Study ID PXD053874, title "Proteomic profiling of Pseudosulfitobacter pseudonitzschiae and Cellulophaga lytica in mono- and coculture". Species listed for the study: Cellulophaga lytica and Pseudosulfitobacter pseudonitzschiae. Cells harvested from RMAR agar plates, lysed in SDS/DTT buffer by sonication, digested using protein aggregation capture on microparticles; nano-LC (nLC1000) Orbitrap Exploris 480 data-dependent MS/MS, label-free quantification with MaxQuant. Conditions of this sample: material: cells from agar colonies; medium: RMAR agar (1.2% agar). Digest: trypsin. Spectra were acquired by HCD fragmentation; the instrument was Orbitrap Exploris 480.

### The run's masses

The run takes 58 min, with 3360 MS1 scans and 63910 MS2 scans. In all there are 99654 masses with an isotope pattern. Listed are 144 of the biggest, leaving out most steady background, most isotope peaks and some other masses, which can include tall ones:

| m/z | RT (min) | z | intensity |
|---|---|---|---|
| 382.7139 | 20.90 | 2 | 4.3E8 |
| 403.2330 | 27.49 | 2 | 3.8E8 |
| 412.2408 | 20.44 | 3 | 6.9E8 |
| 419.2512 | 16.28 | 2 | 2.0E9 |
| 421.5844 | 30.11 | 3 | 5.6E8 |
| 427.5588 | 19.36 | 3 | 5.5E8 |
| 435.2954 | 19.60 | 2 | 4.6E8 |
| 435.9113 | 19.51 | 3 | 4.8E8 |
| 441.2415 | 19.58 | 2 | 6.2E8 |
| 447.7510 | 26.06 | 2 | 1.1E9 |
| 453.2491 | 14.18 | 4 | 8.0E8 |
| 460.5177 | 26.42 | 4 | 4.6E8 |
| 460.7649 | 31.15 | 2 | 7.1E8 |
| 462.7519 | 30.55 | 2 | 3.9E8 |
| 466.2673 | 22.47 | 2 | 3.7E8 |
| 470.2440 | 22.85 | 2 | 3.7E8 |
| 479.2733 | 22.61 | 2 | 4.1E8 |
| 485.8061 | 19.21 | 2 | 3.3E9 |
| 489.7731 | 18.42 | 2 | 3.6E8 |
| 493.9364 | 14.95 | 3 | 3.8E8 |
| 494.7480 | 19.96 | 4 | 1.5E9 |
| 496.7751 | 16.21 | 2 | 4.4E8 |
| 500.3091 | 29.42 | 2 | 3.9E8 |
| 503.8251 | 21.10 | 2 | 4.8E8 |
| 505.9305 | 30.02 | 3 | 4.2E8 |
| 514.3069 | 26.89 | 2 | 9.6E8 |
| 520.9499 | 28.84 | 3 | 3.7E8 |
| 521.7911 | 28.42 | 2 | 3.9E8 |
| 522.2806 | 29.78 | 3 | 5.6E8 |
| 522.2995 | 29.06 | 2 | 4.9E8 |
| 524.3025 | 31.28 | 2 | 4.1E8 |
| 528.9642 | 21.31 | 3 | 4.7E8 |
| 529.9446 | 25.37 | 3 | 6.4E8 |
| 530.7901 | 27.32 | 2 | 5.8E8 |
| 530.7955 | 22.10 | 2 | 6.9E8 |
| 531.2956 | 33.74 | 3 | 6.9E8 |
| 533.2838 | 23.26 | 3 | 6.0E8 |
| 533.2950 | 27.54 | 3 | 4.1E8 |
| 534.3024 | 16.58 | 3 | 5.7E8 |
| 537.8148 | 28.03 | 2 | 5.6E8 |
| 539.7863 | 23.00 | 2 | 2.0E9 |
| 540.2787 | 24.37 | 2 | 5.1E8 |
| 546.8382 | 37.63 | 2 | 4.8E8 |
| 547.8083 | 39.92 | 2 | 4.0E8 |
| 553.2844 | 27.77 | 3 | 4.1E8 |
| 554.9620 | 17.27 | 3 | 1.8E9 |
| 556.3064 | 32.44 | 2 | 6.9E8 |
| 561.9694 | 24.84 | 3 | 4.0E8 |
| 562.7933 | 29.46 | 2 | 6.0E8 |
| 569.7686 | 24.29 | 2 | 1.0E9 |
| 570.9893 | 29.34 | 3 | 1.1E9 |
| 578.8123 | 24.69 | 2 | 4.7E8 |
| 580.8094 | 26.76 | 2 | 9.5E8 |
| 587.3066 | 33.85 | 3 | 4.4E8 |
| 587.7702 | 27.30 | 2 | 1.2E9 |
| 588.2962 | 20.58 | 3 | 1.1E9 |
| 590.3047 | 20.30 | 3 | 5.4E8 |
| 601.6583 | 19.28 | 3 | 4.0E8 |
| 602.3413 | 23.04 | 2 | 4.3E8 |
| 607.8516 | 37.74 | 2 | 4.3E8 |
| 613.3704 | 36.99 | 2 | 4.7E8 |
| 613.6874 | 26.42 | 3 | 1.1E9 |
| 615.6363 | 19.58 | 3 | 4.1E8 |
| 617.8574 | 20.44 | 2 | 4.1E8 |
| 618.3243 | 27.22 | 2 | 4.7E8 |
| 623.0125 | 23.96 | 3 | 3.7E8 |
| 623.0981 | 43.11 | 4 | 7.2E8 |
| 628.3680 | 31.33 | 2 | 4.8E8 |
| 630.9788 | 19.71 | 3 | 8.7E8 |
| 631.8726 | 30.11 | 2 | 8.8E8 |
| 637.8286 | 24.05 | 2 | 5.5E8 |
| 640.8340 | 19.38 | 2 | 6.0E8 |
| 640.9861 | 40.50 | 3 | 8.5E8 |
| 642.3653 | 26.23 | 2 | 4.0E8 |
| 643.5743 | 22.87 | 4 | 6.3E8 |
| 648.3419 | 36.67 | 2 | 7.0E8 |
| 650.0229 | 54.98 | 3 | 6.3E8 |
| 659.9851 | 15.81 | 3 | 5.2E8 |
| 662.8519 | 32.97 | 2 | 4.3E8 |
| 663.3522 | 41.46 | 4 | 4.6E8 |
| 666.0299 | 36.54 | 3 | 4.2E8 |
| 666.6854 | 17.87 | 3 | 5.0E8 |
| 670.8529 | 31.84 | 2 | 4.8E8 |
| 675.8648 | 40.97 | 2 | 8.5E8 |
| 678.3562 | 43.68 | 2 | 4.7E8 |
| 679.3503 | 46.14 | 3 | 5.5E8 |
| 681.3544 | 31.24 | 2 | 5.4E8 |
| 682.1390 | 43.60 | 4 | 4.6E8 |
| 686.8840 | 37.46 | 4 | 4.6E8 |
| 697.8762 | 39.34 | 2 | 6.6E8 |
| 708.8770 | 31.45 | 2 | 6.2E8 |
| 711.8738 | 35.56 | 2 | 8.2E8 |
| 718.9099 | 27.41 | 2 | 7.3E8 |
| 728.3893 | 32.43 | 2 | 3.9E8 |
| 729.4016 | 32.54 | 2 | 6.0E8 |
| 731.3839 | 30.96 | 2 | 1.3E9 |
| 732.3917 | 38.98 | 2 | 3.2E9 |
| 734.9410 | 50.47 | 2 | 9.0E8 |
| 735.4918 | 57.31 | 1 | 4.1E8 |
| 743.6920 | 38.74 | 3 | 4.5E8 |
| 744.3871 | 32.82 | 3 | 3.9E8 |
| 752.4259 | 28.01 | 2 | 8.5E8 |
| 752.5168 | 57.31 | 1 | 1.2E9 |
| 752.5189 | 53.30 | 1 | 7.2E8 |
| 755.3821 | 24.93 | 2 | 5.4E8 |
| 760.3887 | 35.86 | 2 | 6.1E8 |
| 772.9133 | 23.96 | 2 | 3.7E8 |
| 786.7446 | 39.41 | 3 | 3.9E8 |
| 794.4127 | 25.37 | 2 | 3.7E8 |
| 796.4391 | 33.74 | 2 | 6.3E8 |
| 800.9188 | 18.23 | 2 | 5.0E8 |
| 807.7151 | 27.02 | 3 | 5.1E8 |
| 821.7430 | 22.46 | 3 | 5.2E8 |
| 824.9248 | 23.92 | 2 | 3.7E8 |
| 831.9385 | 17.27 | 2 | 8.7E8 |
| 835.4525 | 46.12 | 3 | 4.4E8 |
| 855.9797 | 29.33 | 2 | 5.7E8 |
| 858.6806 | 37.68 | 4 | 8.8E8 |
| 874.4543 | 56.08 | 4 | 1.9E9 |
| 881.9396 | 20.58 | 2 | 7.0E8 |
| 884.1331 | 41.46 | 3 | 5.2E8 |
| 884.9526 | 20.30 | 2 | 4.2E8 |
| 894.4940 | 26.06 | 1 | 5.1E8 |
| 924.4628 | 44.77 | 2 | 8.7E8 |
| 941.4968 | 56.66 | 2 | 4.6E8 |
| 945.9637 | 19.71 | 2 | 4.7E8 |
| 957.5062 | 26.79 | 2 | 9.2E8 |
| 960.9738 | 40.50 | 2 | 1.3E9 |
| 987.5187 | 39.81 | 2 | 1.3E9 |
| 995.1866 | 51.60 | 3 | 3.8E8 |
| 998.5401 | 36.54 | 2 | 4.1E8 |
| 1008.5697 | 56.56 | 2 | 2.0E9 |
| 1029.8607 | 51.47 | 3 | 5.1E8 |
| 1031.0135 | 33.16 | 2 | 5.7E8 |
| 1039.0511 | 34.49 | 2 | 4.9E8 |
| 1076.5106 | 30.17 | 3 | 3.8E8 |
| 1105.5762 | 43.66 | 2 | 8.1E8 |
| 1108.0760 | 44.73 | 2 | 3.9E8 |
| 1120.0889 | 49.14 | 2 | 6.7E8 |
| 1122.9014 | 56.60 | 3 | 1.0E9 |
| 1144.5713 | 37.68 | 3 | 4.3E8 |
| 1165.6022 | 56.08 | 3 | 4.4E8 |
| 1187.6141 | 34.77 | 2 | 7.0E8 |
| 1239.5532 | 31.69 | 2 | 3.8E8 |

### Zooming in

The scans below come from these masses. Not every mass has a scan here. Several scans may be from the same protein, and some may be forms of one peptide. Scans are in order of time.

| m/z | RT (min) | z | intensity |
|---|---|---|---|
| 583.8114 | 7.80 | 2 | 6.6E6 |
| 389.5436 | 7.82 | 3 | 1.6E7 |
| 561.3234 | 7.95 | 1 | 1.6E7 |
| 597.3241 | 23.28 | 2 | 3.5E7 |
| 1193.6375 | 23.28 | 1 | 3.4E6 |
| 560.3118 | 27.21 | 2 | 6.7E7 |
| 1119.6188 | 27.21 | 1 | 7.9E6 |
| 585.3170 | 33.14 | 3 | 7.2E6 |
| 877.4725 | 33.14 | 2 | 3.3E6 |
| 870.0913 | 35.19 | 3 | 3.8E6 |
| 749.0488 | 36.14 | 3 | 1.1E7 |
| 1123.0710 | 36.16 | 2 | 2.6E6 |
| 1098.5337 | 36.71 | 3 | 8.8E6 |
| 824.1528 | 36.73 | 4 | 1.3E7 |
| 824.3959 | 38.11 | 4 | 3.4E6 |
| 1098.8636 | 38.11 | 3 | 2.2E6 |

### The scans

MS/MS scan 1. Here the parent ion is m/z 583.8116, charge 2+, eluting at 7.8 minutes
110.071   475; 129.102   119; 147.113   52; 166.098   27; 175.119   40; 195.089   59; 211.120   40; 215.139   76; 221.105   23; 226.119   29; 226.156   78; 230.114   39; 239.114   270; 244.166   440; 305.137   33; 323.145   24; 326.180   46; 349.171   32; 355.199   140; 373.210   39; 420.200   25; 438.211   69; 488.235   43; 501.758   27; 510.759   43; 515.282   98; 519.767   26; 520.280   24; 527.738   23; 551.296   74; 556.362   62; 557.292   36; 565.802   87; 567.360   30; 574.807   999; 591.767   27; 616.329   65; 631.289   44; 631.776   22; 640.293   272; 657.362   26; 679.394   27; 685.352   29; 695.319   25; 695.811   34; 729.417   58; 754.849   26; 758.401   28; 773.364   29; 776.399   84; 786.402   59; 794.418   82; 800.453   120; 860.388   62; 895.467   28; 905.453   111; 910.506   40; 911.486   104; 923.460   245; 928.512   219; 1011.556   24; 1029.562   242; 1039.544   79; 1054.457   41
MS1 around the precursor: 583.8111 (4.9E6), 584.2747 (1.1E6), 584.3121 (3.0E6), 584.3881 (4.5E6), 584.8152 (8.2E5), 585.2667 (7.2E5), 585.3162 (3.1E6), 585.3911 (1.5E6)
Fragment matches: 147.113 y1 +K; 244.166 y2 +P; 373.210 y3 +E; 488.235 y4 +D; 616.329 y5 +K; 729.417 y6 +L; 800.453 y7 +A; 928.512 y8 +Q; 1029.562 y9 +T; 515.282 y9^2; 239.114 b2 +HT; 438.211 b4 +QA; 551.296 b5 +L; 679.394 b6 +K; 794.418 b7 +D; 923.460 b8 +E; 510.759 b9^2 +P; 129.102 y1-18; 226.156 y2-18; 355.199 y3-18; 910.506 y8-18; 911.486 y8-17; 1011.556 y9-18; 221.105 b2-18; 420.200 b4-18; 776.399 b7-18; 905.453 b8-18; 501.758 b9-18^2; 211.120 a2; 895.467 a8; 574.807 precursor-18^2; 230.114 int(TQ); 110.071 imm H
Peptide call: HTQALKDEPK (prob. 0.99)
From: Phosphoribosylformylglycinamidine synthase (purL, F0RIM6)

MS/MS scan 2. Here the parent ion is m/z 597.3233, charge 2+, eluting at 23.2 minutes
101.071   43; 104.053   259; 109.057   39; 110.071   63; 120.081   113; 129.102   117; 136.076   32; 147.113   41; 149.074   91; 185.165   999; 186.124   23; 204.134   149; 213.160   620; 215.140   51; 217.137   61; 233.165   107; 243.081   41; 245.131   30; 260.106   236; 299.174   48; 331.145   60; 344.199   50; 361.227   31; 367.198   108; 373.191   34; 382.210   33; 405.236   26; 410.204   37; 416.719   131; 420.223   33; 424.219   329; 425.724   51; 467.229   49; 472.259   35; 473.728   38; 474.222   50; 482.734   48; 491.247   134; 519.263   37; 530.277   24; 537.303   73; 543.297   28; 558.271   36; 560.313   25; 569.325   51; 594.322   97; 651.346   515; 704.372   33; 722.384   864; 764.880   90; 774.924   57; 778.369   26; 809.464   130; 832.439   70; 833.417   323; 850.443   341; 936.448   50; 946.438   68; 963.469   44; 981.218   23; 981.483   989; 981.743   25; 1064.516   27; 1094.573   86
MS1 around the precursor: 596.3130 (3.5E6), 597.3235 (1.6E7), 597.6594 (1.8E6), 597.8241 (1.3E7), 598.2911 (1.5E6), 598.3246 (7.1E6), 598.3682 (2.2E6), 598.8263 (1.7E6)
Fragment matches: 147.113 y1 +K; 204.134 y2 +G; 367.198 y3 +Y; 424.219 y4 +G; 537.303 y5 +I; 594.322 y6 +G; 651.346 y7 +G; 722.384 y8 +A; 850.443 y9 +Q; 425.724 y9^2; 981.483 y10 +M; 491.247 y10^2; 1094.573 y11 +I; 213.160 b2 +VI; 344.199 b3 +M; 472.259 b4 +Q; 543.297 b5 +A; 129.102 y1-18; 186.124 y2-18; 833.417 y9-17; 482.734 y10-17^2; 185.165 a2; 217.137 int(IM-28); 245.131 int(IM); 260.106 int(MQ); 299.174 int(AGGI); 331.145 int(MQA); 373.191 int(IMQ); 101.071 imm Q; 104.053 imm M; 136.076 imm Y
Peptide call: VIMQAGGIGYGK (prob. 0.99)
From: Phosphoribosylformylglycinamidine synthase (purL, F0RIM6)

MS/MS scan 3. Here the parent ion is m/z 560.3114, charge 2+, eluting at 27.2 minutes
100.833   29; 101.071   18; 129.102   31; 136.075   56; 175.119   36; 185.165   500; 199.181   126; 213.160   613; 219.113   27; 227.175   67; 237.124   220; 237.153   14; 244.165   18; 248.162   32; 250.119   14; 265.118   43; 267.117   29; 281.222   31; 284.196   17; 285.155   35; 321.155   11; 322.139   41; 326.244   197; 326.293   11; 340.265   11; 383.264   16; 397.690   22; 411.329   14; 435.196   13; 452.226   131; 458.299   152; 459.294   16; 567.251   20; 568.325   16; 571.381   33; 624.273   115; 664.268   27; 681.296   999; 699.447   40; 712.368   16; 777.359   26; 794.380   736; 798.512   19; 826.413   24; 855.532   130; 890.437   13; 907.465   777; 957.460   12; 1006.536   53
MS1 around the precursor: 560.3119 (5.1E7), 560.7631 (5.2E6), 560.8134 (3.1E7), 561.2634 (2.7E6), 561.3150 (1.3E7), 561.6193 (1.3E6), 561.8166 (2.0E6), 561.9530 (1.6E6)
Fragment matches: 175.119 y1 +R; 452.226 y3 +NY; 567.251 y4 +D; 624.273 y5 +G; 681.296 y6 +G; 794.380 y7 +L; 397.690 y7^2; 907.465 y8 +I; 1006.536 y9 +V; 213.160 b2 +IV; 326.244 b3 +I; 321.155 y2-17; 435.196 y3-17; 664.268 y6-17; 777.359 y7-17; 890.437 y8-17; 185.165 a2; 199.181 int(IL-28); 227.175 int(IL); 284.196 int(ILG); 383.264 int(VILG); 136.075 imm Y
Peptide call: IVILGGDNYR (prob. 0.99)
From: Phosphoribosylformylglycinamidine synthase (purL, F0RIM6)
Likely interfering peptide: TYGVQIPITK, charge 2, m/z 560.33; its peaks: 248.162 y2; 265.118 b2; 322.139 b3; 458.299 y4; 571.381 y5; 798.512 y7; 855.532 y8

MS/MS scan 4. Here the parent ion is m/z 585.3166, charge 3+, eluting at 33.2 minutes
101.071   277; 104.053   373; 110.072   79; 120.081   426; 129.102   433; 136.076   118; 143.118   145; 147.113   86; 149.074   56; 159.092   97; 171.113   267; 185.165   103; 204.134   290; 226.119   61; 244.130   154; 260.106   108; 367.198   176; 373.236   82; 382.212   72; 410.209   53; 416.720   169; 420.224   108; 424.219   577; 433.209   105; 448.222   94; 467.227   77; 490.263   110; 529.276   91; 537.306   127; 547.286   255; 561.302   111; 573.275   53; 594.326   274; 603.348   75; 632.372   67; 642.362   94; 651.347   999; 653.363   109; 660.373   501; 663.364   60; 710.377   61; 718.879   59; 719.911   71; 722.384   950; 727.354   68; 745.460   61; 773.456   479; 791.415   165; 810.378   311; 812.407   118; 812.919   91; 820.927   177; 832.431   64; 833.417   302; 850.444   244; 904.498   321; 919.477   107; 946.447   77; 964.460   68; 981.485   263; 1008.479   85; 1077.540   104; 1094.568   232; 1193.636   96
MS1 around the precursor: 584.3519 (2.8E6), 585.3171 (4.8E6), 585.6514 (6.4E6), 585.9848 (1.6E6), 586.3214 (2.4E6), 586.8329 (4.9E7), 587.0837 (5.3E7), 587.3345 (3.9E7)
Against scan 2, the neutral mass is about 560.30 Da heavier. Shared peaks include that scan's y4, y5, y6, y7, y8, y9, y10 and y11. Moved by the same mass: that scan's b2 to 773.456 (b7 here), b3 to 904.498 (b8 here).
Fragment matches: 147.113 y1 +K; 204.134 y2 +G; 367.198 y3 +Y; 424.219 y4 +G; 537.306 y5 +I; 594.326 y6 +G; 651.347 y7 +G; 722.384 y8 +A; 850.444 y9 +Q; 981.485 y10 +M; 1094.568 y11 +I; 1193.636 y12 +V; 718.879 y14^2 +DK; 820.927 y16^2 +GF; 171.113 b2 +LG; 433.209 b4 +FD; 561.302 b5 +K; 660.373 b6 +V; 773.456 b7 +I; 904.498 b8 +M; 129.102 y1-18; 833.417 y9-17; 964.460 y10-17; 1077.540 y11-17; 812.407 y16-17^2; 642.362 b6-18; 143.118 a2; 745.460 a7; 244.130 int(DK); 260.106 int(MQ); 448.222 int(GFDK); 490.263 int(FDKV); 101.071 imm Q; 104.053 imm M; 120.081 imm F; 136.076 imm Y
Peptide call: LGFDKVIMQAGGIGYGK (prob. 0.99)
From: Phosphoribosylformylglycinamidine synthase (purL, F0RIM6)

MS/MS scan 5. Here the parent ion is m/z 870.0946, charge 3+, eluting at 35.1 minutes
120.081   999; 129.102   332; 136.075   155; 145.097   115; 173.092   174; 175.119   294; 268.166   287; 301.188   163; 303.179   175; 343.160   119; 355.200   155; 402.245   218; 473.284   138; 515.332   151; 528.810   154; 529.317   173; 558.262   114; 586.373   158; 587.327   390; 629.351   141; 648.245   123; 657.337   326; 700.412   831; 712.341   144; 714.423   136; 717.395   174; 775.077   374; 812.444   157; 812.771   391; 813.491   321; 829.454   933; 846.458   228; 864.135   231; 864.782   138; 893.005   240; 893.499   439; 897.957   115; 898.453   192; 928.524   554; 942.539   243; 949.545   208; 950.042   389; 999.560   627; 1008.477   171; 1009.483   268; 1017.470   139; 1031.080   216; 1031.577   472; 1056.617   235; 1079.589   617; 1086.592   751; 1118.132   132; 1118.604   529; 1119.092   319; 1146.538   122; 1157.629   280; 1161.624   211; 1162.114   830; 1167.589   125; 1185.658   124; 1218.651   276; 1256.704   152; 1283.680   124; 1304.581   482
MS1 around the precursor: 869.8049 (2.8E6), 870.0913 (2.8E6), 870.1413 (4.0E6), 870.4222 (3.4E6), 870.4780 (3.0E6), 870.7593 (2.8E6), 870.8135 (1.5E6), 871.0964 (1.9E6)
Fragment matches: 175.119 y1 +R; 303.179 y2 +Q; 402.245 y3 +V; 473.284 y4 +A; 587.327 y5 +N; 700.412 y6 +L; 829.454 y7 +E; 942.539 y8 +I; 999.560 y9 +G; 1086.592 y10 +S; 1157.629 y11 +A; 657.337 b8; 1017.470 b12; 1304.581 b15 +TGE; 120.081 imm F
Peptide call: IGMGGAAVSSADTGEFASGIELNAVQR (prob. 0.99)
From: Phosphoribosylformylglycinamidine synthase (purL, F0RIM6)

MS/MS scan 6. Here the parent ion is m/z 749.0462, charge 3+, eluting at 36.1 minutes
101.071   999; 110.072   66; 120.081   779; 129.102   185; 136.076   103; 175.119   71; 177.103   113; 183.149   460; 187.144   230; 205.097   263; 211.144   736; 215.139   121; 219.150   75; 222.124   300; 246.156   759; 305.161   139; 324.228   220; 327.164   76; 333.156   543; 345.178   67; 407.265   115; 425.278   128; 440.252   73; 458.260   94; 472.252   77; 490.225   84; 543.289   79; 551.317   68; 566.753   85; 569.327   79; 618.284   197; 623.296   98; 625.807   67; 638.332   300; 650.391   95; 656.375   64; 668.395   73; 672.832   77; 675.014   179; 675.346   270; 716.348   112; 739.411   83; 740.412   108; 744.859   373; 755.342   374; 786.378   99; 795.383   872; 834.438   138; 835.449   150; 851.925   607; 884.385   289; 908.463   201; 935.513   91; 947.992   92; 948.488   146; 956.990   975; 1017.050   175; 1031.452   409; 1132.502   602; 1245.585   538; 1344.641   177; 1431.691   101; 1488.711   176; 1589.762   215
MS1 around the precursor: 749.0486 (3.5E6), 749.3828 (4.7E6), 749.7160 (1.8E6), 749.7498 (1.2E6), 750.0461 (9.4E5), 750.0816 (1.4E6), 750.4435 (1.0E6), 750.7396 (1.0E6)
Fragment matches: 175.119 y1 +R; 246.156 y2 +A; 490.225 y4 +ED; 618.284 y5 +Q; 755.342 y6 +H; 884.385 y7 +E; 1031.452 y8 +F; 1132.502 y9 +T; 566.753 y9^2; 1245.585 y10 +L; 623.296 y10^2; 672.832 y11^2 +V; 1431.691 y12 +S; 716.348 y12^2; 1488.711 y13 +G; 744.859 y13^2; 1589.762 y14 +T; 795.383 y14^2; 851.925 y15^2 +I; 908.463 y16^2 +L; 956.990 y17^2 +P; 638.332 y17^3; 205.097 b2 +FG; 333.156 b3 +Q; 543.289 b5 +PL; 656.375 b6 +I; 786.378 y14-18^2; 947.992 y17-18^2; 948.488 y17-17^2; 739.411 b7-18; 177.103 a2; 305.161 a3; 183.149 int(PL-28); 187.144 int(IT-28); 211.144 int(PL); 215.139 int(IT); 324.228 int(PLI); 345.178 int(TGSV); 425.278 int(PLIT); 569.327 int(PLITGS); 101.071 imm Q; 110.072 imm H; 120.081 imm F
Peptide call: FGQPLITGSVLTFEHQEDAR (prob. 0.99)
From: Phosphoribosylformylglycinamidine synthase (purL, F0RIM6)

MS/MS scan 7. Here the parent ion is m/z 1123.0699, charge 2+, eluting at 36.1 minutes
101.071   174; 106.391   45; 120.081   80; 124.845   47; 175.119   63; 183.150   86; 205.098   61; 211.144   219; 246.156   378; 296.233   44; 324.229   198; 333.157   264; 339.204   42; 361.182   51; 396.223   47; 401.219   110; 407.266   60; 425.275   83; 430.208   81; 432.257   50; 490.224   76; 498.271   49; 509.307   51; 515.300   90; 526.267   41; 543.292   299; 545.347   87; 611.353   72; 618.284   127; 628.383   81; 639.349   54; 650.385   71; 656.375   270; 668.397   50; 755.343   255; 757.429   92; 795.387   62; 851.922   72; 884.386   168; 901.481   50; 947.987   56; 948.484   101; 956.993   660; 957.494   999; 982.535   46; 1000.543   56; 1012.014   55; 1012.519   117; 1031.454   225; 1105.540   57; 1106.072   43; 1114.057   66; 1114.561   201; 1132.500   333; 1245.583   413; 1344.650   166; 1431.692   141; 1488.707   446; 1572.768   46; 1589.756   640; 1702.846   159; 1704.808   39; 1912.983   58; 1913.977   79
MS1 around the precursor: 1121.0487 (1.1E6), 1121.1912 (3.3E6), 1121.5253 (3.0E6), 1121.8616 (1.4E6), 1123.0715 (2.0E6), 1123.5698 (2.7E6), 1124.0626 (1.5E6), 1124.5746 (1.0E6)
Same neutral mass as scan 6, in a different charge state and at about the same time. Recurring here: that scan's y9, y10, y12, y13, y14, y14^2, y15^2 and y17^2.
Fragment matches: 175.119 y1 +R; 246.156 y2 +A; 361.182 y3 +D; 490.224 y4 +E; 618.284 y5 +Q; 755.343 y6 +H; 884.386 y7 +E; 1031.454 y8 +F; 1132.500 y9 +T; 1245.583 y10 +L; 1344.650 y11 +V; 1431.692 y12 +S; 1488.707 y13 +G; 1589.756 y14 +T; 795.387 y14^2; 1702.846 y15 +I; 851.922 y15^2; 1912.983 y17 +PL; 956.993 y17^2; 205.098 b2 +FG; 333.157 b3 +Q; 430.208 b4 +P; 543.292 b5 +L; 656.375 b6 +I; 757.429 b7 +T; 901.481 b9 +GS; 1000.543 b10 +V; 947.987 y17-18^2; 948.484 y17-17^2; 1012.014 y18-18^2; 1012.519 y18-17^2; 526.267 b5-17; 639.349 b6-17; 982.535 b10-18; 515.300 a5; 628.383 a6; 1114.057 precursor-18^2; 1114.561 precursor-17^2; 183.150 int(PL-28); 211.144 int(PL); 324.229 int(PLI); 339.204 int(QPL); 396.223 int(GQPL); 425.275 int(PLIT); 101.071 imm Q; 120.081 imm F; 957.494 y17^2 isotope; 1913.977 y17 isotope
Peptide call: FGQPLITGSVLTFEHQEDAR (prob. 0.99)
From: Phosphoribosylformylglycinamidine synthase (purL, F0RIM6)

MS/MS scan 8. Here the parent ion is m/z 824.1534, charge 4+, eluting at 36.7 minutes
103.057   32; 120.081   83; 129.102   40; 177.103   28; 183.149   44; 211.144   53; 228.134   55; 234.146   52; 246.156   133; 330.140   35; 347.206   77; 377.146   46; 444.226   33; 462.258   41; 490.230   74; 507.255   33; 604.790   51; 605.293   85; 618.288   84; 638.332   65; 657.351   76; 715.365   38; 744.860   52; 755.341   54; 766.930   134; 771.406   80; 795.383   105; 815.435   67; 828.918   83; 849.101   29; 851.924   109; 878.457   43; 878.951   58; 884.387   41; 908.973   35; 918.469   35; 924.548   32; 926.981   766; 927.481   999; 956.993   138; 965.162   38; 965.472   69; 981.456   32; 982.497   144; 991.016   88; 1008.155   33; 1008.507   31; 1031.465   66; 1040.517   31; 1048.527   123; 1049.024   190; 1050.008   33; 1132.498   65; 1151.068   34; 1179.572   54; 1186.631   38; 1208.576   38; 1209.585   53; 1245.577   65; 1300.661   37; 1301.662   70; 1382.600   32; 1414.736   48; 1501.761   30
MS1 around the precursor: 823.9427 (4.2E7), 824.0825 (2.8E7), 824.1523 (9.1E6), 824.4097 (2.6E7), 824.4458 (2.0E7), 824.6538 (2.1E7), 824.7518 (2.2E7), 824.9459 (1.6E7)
Compared with scan 7, the neutral mass is about 1048.46 Da heavier. Recurring here: scan 7's y6, y7, y8, y9, y10, y14^2, y15^2 and y17^2.
Fragment matches: 246.156 y2 +AR; 490.230 y4 +ED; 618.288 y5 +Q; 755.341 y6 +H; 884.387 y7 +E; 1031.465 y8 +F; 1132.498 y9 +T; 1245.577 y10 +L; 744.860 y13^2 +GSV; 795.383 y14^2 +T; 851.924 y15^2 +I; 956.993 y17^2 +PL; 638.332 y17^3; 330.140 b4; 1040.517 y19-18^2; 120.081 imm F
Peptide call: ASNGASDFGNKFGQPLITGSVLTFEHQEDAR (prob. 0.90)
From: Phosphoribosylformylglycinamidine synthase (purL, F0RIM6)

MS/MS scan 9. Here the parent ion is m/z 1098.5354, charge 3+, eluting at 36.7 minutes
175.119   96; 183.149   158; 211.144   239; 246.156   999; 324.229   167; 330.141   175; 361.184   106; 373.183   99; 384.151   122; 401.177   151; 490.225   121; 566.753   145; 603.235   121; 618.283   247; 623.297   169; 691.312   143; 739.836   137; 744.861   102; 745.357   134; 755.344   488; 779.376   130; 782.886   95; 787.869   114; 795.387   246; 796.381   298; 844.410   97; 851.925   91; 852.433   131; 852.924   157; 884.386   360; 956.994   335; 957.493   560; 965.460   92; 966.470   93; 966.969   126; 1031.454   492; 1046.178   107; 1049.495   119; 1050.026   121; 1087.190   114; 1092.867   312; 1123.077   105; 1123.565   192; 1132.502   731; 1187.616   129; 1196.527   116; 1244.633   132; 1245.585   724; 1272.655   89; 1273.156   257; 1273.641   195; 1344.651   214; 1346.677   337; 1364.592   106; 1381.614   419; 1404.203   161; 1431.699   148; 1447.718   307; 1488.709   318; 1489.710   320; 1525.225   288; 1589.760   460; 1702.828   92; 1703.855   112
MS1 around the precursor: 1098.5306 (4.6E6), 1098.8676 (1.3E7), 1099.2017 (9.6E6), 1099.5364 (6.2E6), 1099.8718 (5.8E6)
Same neutral mass as scan 8, at another charge and at about the same time. The peaks in common include scan 8's y7, y8, y9, y10, y13^2, y14^2, y15^2 and y17^2.
Fragment matches: 175.119 y1 +R; 246.156 y2 +A; 361.184 y3 +D; 490.225 y4 +E; 618.283 y5 +Q; 755.344 y6 +H; 884.386 y7 +E; 1031.454 y8 +F; 1132.502 y9 +T; 566.753 y9^2; 1245.585 y10 +L; 623.297 y10^2; 1344.651 y11 +V; 1431.699 y12 +S; 1488.709 y13 +G; 744.861 y13^2; 1589.760 y14 +T; 795.387 y14^2; 1702.828 y15 +I; 851.925 y15^2; 956.994 y17^2 +PL; 1123.077 y20^2 +FGQ; 1272.655 y23^2 +GNK; 330.141 b4; 401.177 b5 +A; 603.235 b7 +SD; 1196.527 b12; 1381.614 b14 +GQ; 691.312 b14^2; 739.836 b15^2 +P; 796.381 b16^2 +L; 852.924 b17^2 +I; 384.151 b5-17; 1364.592 b14-17; 787.869 b16-17^2; 844.410 b17-17^2; 966.470 b20-18^2; 966.969 b20-17^2; 1123.565 b23-17^2; 373.183 a5; 1092.867 precursor-17^3; 183.149 int(PL-28); 211.144 int(PL); 324.229 int(PLI); 745.357 y13^2 isotope; 852.433 y15^2 isotope; 957.493 y17^2 isotope; 1273.156 y23^2 isotope; 1489.710 y13 isotope
Peptide call: ASNGASDFGNKFGQPLITGSVLTFEHQEDAR (prob. 0.99)
From: Phosphoribosylformylglycinamidine synthase (purL, F0RIM6)

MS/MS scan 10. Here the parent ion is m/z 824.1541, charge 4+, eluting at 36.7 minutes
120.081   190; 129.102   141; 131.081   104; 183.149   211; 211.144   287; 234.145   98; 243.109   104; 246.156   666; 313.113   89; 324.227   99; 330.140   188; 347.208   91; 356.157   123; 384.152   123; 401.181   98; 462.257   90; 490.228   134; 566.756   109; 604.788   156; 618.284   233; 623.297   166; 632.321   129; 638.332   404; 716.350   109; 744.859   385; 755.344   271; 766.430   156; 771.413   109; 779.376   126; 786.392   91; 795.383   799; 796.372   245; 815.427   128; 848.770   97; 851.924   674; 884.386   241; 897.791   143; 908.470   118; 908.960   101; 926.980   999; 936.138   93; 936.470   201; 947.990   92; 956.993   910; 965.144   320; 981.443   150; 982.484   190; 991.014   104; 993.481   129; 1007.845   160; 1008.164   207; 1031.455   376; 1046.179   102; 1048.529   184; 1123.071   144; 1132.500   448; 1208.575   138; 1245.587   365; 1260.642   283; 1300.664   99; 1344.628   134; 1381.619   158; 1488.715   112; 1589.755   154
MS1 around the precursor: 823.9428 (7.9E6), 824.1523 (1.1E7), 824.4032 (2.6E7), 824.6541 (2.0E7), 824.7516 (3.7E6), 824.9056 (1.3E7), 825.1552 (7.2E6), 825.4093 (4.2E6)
Same precursor as scan 8 and at about the same time. Shared peaks include scan 8's y8, y9, y10, y13^2, y14^2, y15^2, y17^2 and y17^3.
Fragment matches: 246.156 y2 +AR; 490.228 y4 +ED; 618.284 y5 +Q; 755.344 y6 +H; 884.386 y7 +E; 1031.455 y8 +F; 1132.500 y9 +T; 566.756 y9^2; 1245.587 y10 +L; 623.297 y10^2; 716.350 y12^2 +SV; 1488.715 y13 +G; 744.859 y13^2; 1589.755 y14 +T; 795.383 y14^2; 851.924 y15^2 +I; 908.470 y16^2 +L; 956.993 y17^2 +P; 638.332 y17^3; 1123.071 y20^2 +FGQ; 848.770 y23^3 +GNK; 897.791 y24^3 +F; 936.138 y25^3 +D; 965.144 y26^3 +S; 330.140 b4; 401.181 b5 +A; 1381.619 b14; 796.372 b16^2 +PL; 947.990 y17-18^2; 313.113 b4-17; 384.152 b5-17; 131.081 a2; 183.149 int(PL-28); 211.144 int(PL); 243.109 int(NGA); 324.227 int(PLI); 120.081 imm F; 936.470 y25^3 isotope
Peptide call: ASNGASDFGNKFGQPLITGSVLTFEHQEDAR (prob. 0.99)
From: Phosphoribosylformylglycinamidine synthase (purL, F0RIM6)

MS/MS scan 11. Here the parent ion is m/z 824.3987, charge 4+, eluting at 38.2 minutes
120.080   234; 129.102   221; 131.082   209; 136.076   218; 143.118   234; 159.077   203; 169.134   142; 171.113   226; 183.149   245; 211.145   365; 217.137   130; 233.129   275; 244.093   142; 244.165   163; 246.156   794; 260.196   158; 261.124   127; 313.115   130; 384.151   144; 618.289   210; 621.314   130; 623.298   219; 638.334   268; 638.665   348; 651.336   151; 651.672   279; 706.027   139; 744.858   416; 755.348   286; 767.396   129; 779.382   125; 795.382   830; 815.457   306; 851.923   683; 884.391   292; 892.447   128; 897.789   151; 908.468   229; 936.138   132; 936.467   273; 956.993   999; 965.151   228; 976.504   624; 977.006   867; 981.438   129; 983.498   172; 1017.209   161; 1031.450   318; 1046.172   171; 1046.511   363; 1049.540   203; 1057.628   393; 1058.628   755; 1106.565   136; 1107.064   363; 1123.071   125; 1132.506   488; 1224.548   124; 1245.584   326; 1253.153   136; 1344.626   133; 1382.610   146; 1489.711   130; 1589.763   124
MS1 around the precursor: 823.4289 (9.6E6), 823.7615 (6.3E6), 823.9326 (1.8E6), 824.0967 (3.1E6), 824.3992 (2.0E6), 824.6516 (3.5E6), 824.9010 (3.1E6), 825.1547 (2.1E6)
Against scan 10, the neutral mass is about 0.98 Da heavier. Shared peaks include that scan's y15^2, y16^2, y17^2, y17^3, y20^2, y24^3, y25^3 and y26^3. Shifted by that mass: scan 10's b14 to 1382.610.
Fragment matches: 246.156 y2 +AR; 618.289 y5 +QED; 755.348 y6 +H; 884.391 y7 +E; 1031.450 y8 +F; 1132.506 y9 +T; 1245.584 y10 +L; 623.298 y10^2; 744.858 y13^2 +GSV; 1589.763 y14 +T; 795.382 y14^2; 851.923 y15^2 +I; 908.468 y16^2 +L; 956.993 y17^2 +P; 638.334 y17^3; 1049.540 y19^2 +GQ; 1123.071 y20^2 +F; 897.789 y24^3; 936.138 y25^3 +D; 965.151 y26^3 +S; 1046.172 y29^3 +N(deam)GA; 159.077 b2 +AS; 1382.610 b14; 313.115 b4-18; 384.151 b5-18; 131.082 a2; 183.149 int(PL-28); 211.145 int(PL); 244.093 int(N(deam)GA); 120.080 imm F; 638.665 y17^3 isotope; 936.467 y25^3 isotope; 1046.511 y29^3 isotope
Peptide call: ASN(deam)GASDFGNKFGQPLITGSVLTFEHQEDAR (prob. 0.75) / ASNGASDFGN(deam)KFGQPLITGSVLTFEHQEDAR (prob. 0.15)
The site of the modification is ambiguous.
From: Phosphoribosylformylglycinamidine synthase (purL, F0RIM6)

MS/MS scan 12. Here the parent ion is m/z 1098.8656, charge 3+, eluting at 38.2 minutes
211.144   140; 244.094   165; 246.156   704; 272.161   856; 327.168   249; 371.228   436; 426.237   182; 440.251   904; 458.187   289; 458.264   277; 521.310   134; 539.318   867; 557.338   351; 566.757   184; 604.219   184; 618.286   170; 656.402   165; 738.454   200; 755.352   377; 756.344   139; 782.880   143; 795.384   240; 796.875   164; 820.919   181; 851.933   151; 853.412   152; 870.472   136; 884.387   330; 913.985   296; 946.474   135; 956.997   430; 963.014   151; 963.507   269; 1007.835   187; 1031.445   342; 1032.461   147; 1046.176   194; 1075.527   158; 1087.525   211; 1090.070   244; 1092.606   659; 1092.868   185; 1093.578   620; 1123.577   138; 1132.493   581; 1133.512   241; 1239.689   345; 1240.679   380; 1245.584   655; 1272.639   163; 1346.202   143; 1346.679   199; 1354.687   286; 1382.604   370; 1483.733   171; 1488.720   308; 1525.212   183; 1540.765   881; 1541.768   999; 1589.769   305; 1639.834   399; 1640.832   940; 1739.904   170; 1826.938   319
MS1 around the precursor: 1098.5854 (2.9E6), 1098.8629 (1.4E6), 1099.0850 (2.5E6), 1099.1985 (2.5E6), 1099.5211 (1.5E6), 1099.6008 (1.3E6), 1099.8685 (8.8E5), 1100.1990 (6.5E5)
Compared with scan 10, this peptide measures about 0.99 Da heavier. The peaks in common include scan 10's y9, y9^2, y10, y13, y14, y14^2, y15^2 and y17^2. Moved by the same mass, divided by the ion's charge: scan 10's b14 to 1382.604, b16^2 to 796.875.
Fragment matches: 246.156 y2 +AR; 618.286 y5 +QED; 755.352 y6 +H; 884.387 y7 +E; 1031.445 y8 +F; 1132.493 y9 +T; 566.757 y9^2; 1245.584 y10 +L; 1488.720 y13 +GSV; 1589.769 y14 +T; 795.384 y14^2; 851.933 y15^2 +I; 956.997 y17^2 +PL; 1272.639 y23^2; 1346.202 y24^2 +F; 1007.835 y28^3; 1046.176 y29^3 +N(deam); 604.219 b7; 1382.604 b14; 796.875 b16^2 +PL; 853.412 b17^2 +I; 1525.212 b29^2; 1123.577 b23-18^2; 1092.868 precursor-18^3; 244.094 int(N(deam)GA); 272.161 int(ITG)
Peptide call: ASN(deam)GASDFGNKFGQPLITGSVLTFEHQEDAR (prob. 0.75)
From: Phosphoribosylformylglycinamidine synthase (purL, F0RIM6), if the peptide is right

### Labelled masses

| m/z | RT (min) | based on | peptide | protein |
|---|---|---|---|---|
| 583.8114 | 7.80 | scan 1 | HTQALKDEPK | purL |
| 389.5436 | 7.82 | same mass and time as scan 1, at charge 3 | HTQALKDEPK | purL |
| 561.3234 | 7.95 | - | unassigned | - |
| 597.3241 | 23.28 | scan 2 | VIMQAGGIGYGK | purL |
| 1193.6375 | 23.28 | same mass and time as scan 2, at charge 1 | VIMQAGGIGYGK | purL |
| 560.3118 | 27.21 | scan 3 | IVILGGDNYR | purL |
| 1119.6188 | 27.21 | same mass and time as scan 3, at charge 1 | IVILGGDNYR | purL |
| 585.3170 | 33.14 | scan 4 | LGFDKVIMQAGGIGYGK | purL |
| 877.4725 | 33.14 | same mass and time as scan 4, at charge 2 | LGFDKVIMQAGGIGYGK | purL |
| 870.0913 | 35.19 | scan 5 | IGMGGAAVSSADTGEFASGIELNAVQR | purL |
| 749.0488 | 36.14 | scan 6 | FGQPLITGSVLTFEHQEDAR | purL |
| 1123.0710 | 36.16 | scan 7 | FGQPLITGSVLTFEHQEDAR | purL |
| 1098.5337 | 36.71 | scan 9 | ASNGASDFGNKFGQPLITGSVLTFEHQEDAR | purL |
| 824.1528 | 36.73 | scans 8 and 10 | ASNGASDFGNKFGQPLITGSVLTFEHQEDAR | purL |
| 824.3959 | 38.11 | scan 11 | ASN(deam)GASDFGNKFGQPLITGSVLTFEHQEDAR (site uncertain) | purL |
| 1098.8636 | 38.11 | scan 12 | ASN(deam)GASDFGNKFGQPLITGSVLTFEHQEDAR (uncertain) | purL, if the peptide is right |

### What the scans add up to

- Scans 1, 2, 3, 4, 5, 6, 7, 8, 9, 10 and 11: 7 peptides of Phosphoribosylformylglycinamidine synthase (purL, F0RIM6). These scans cover residues 334-364, 366-392 and 397-433 of its 1231 residues. Scan 12 may belong here too.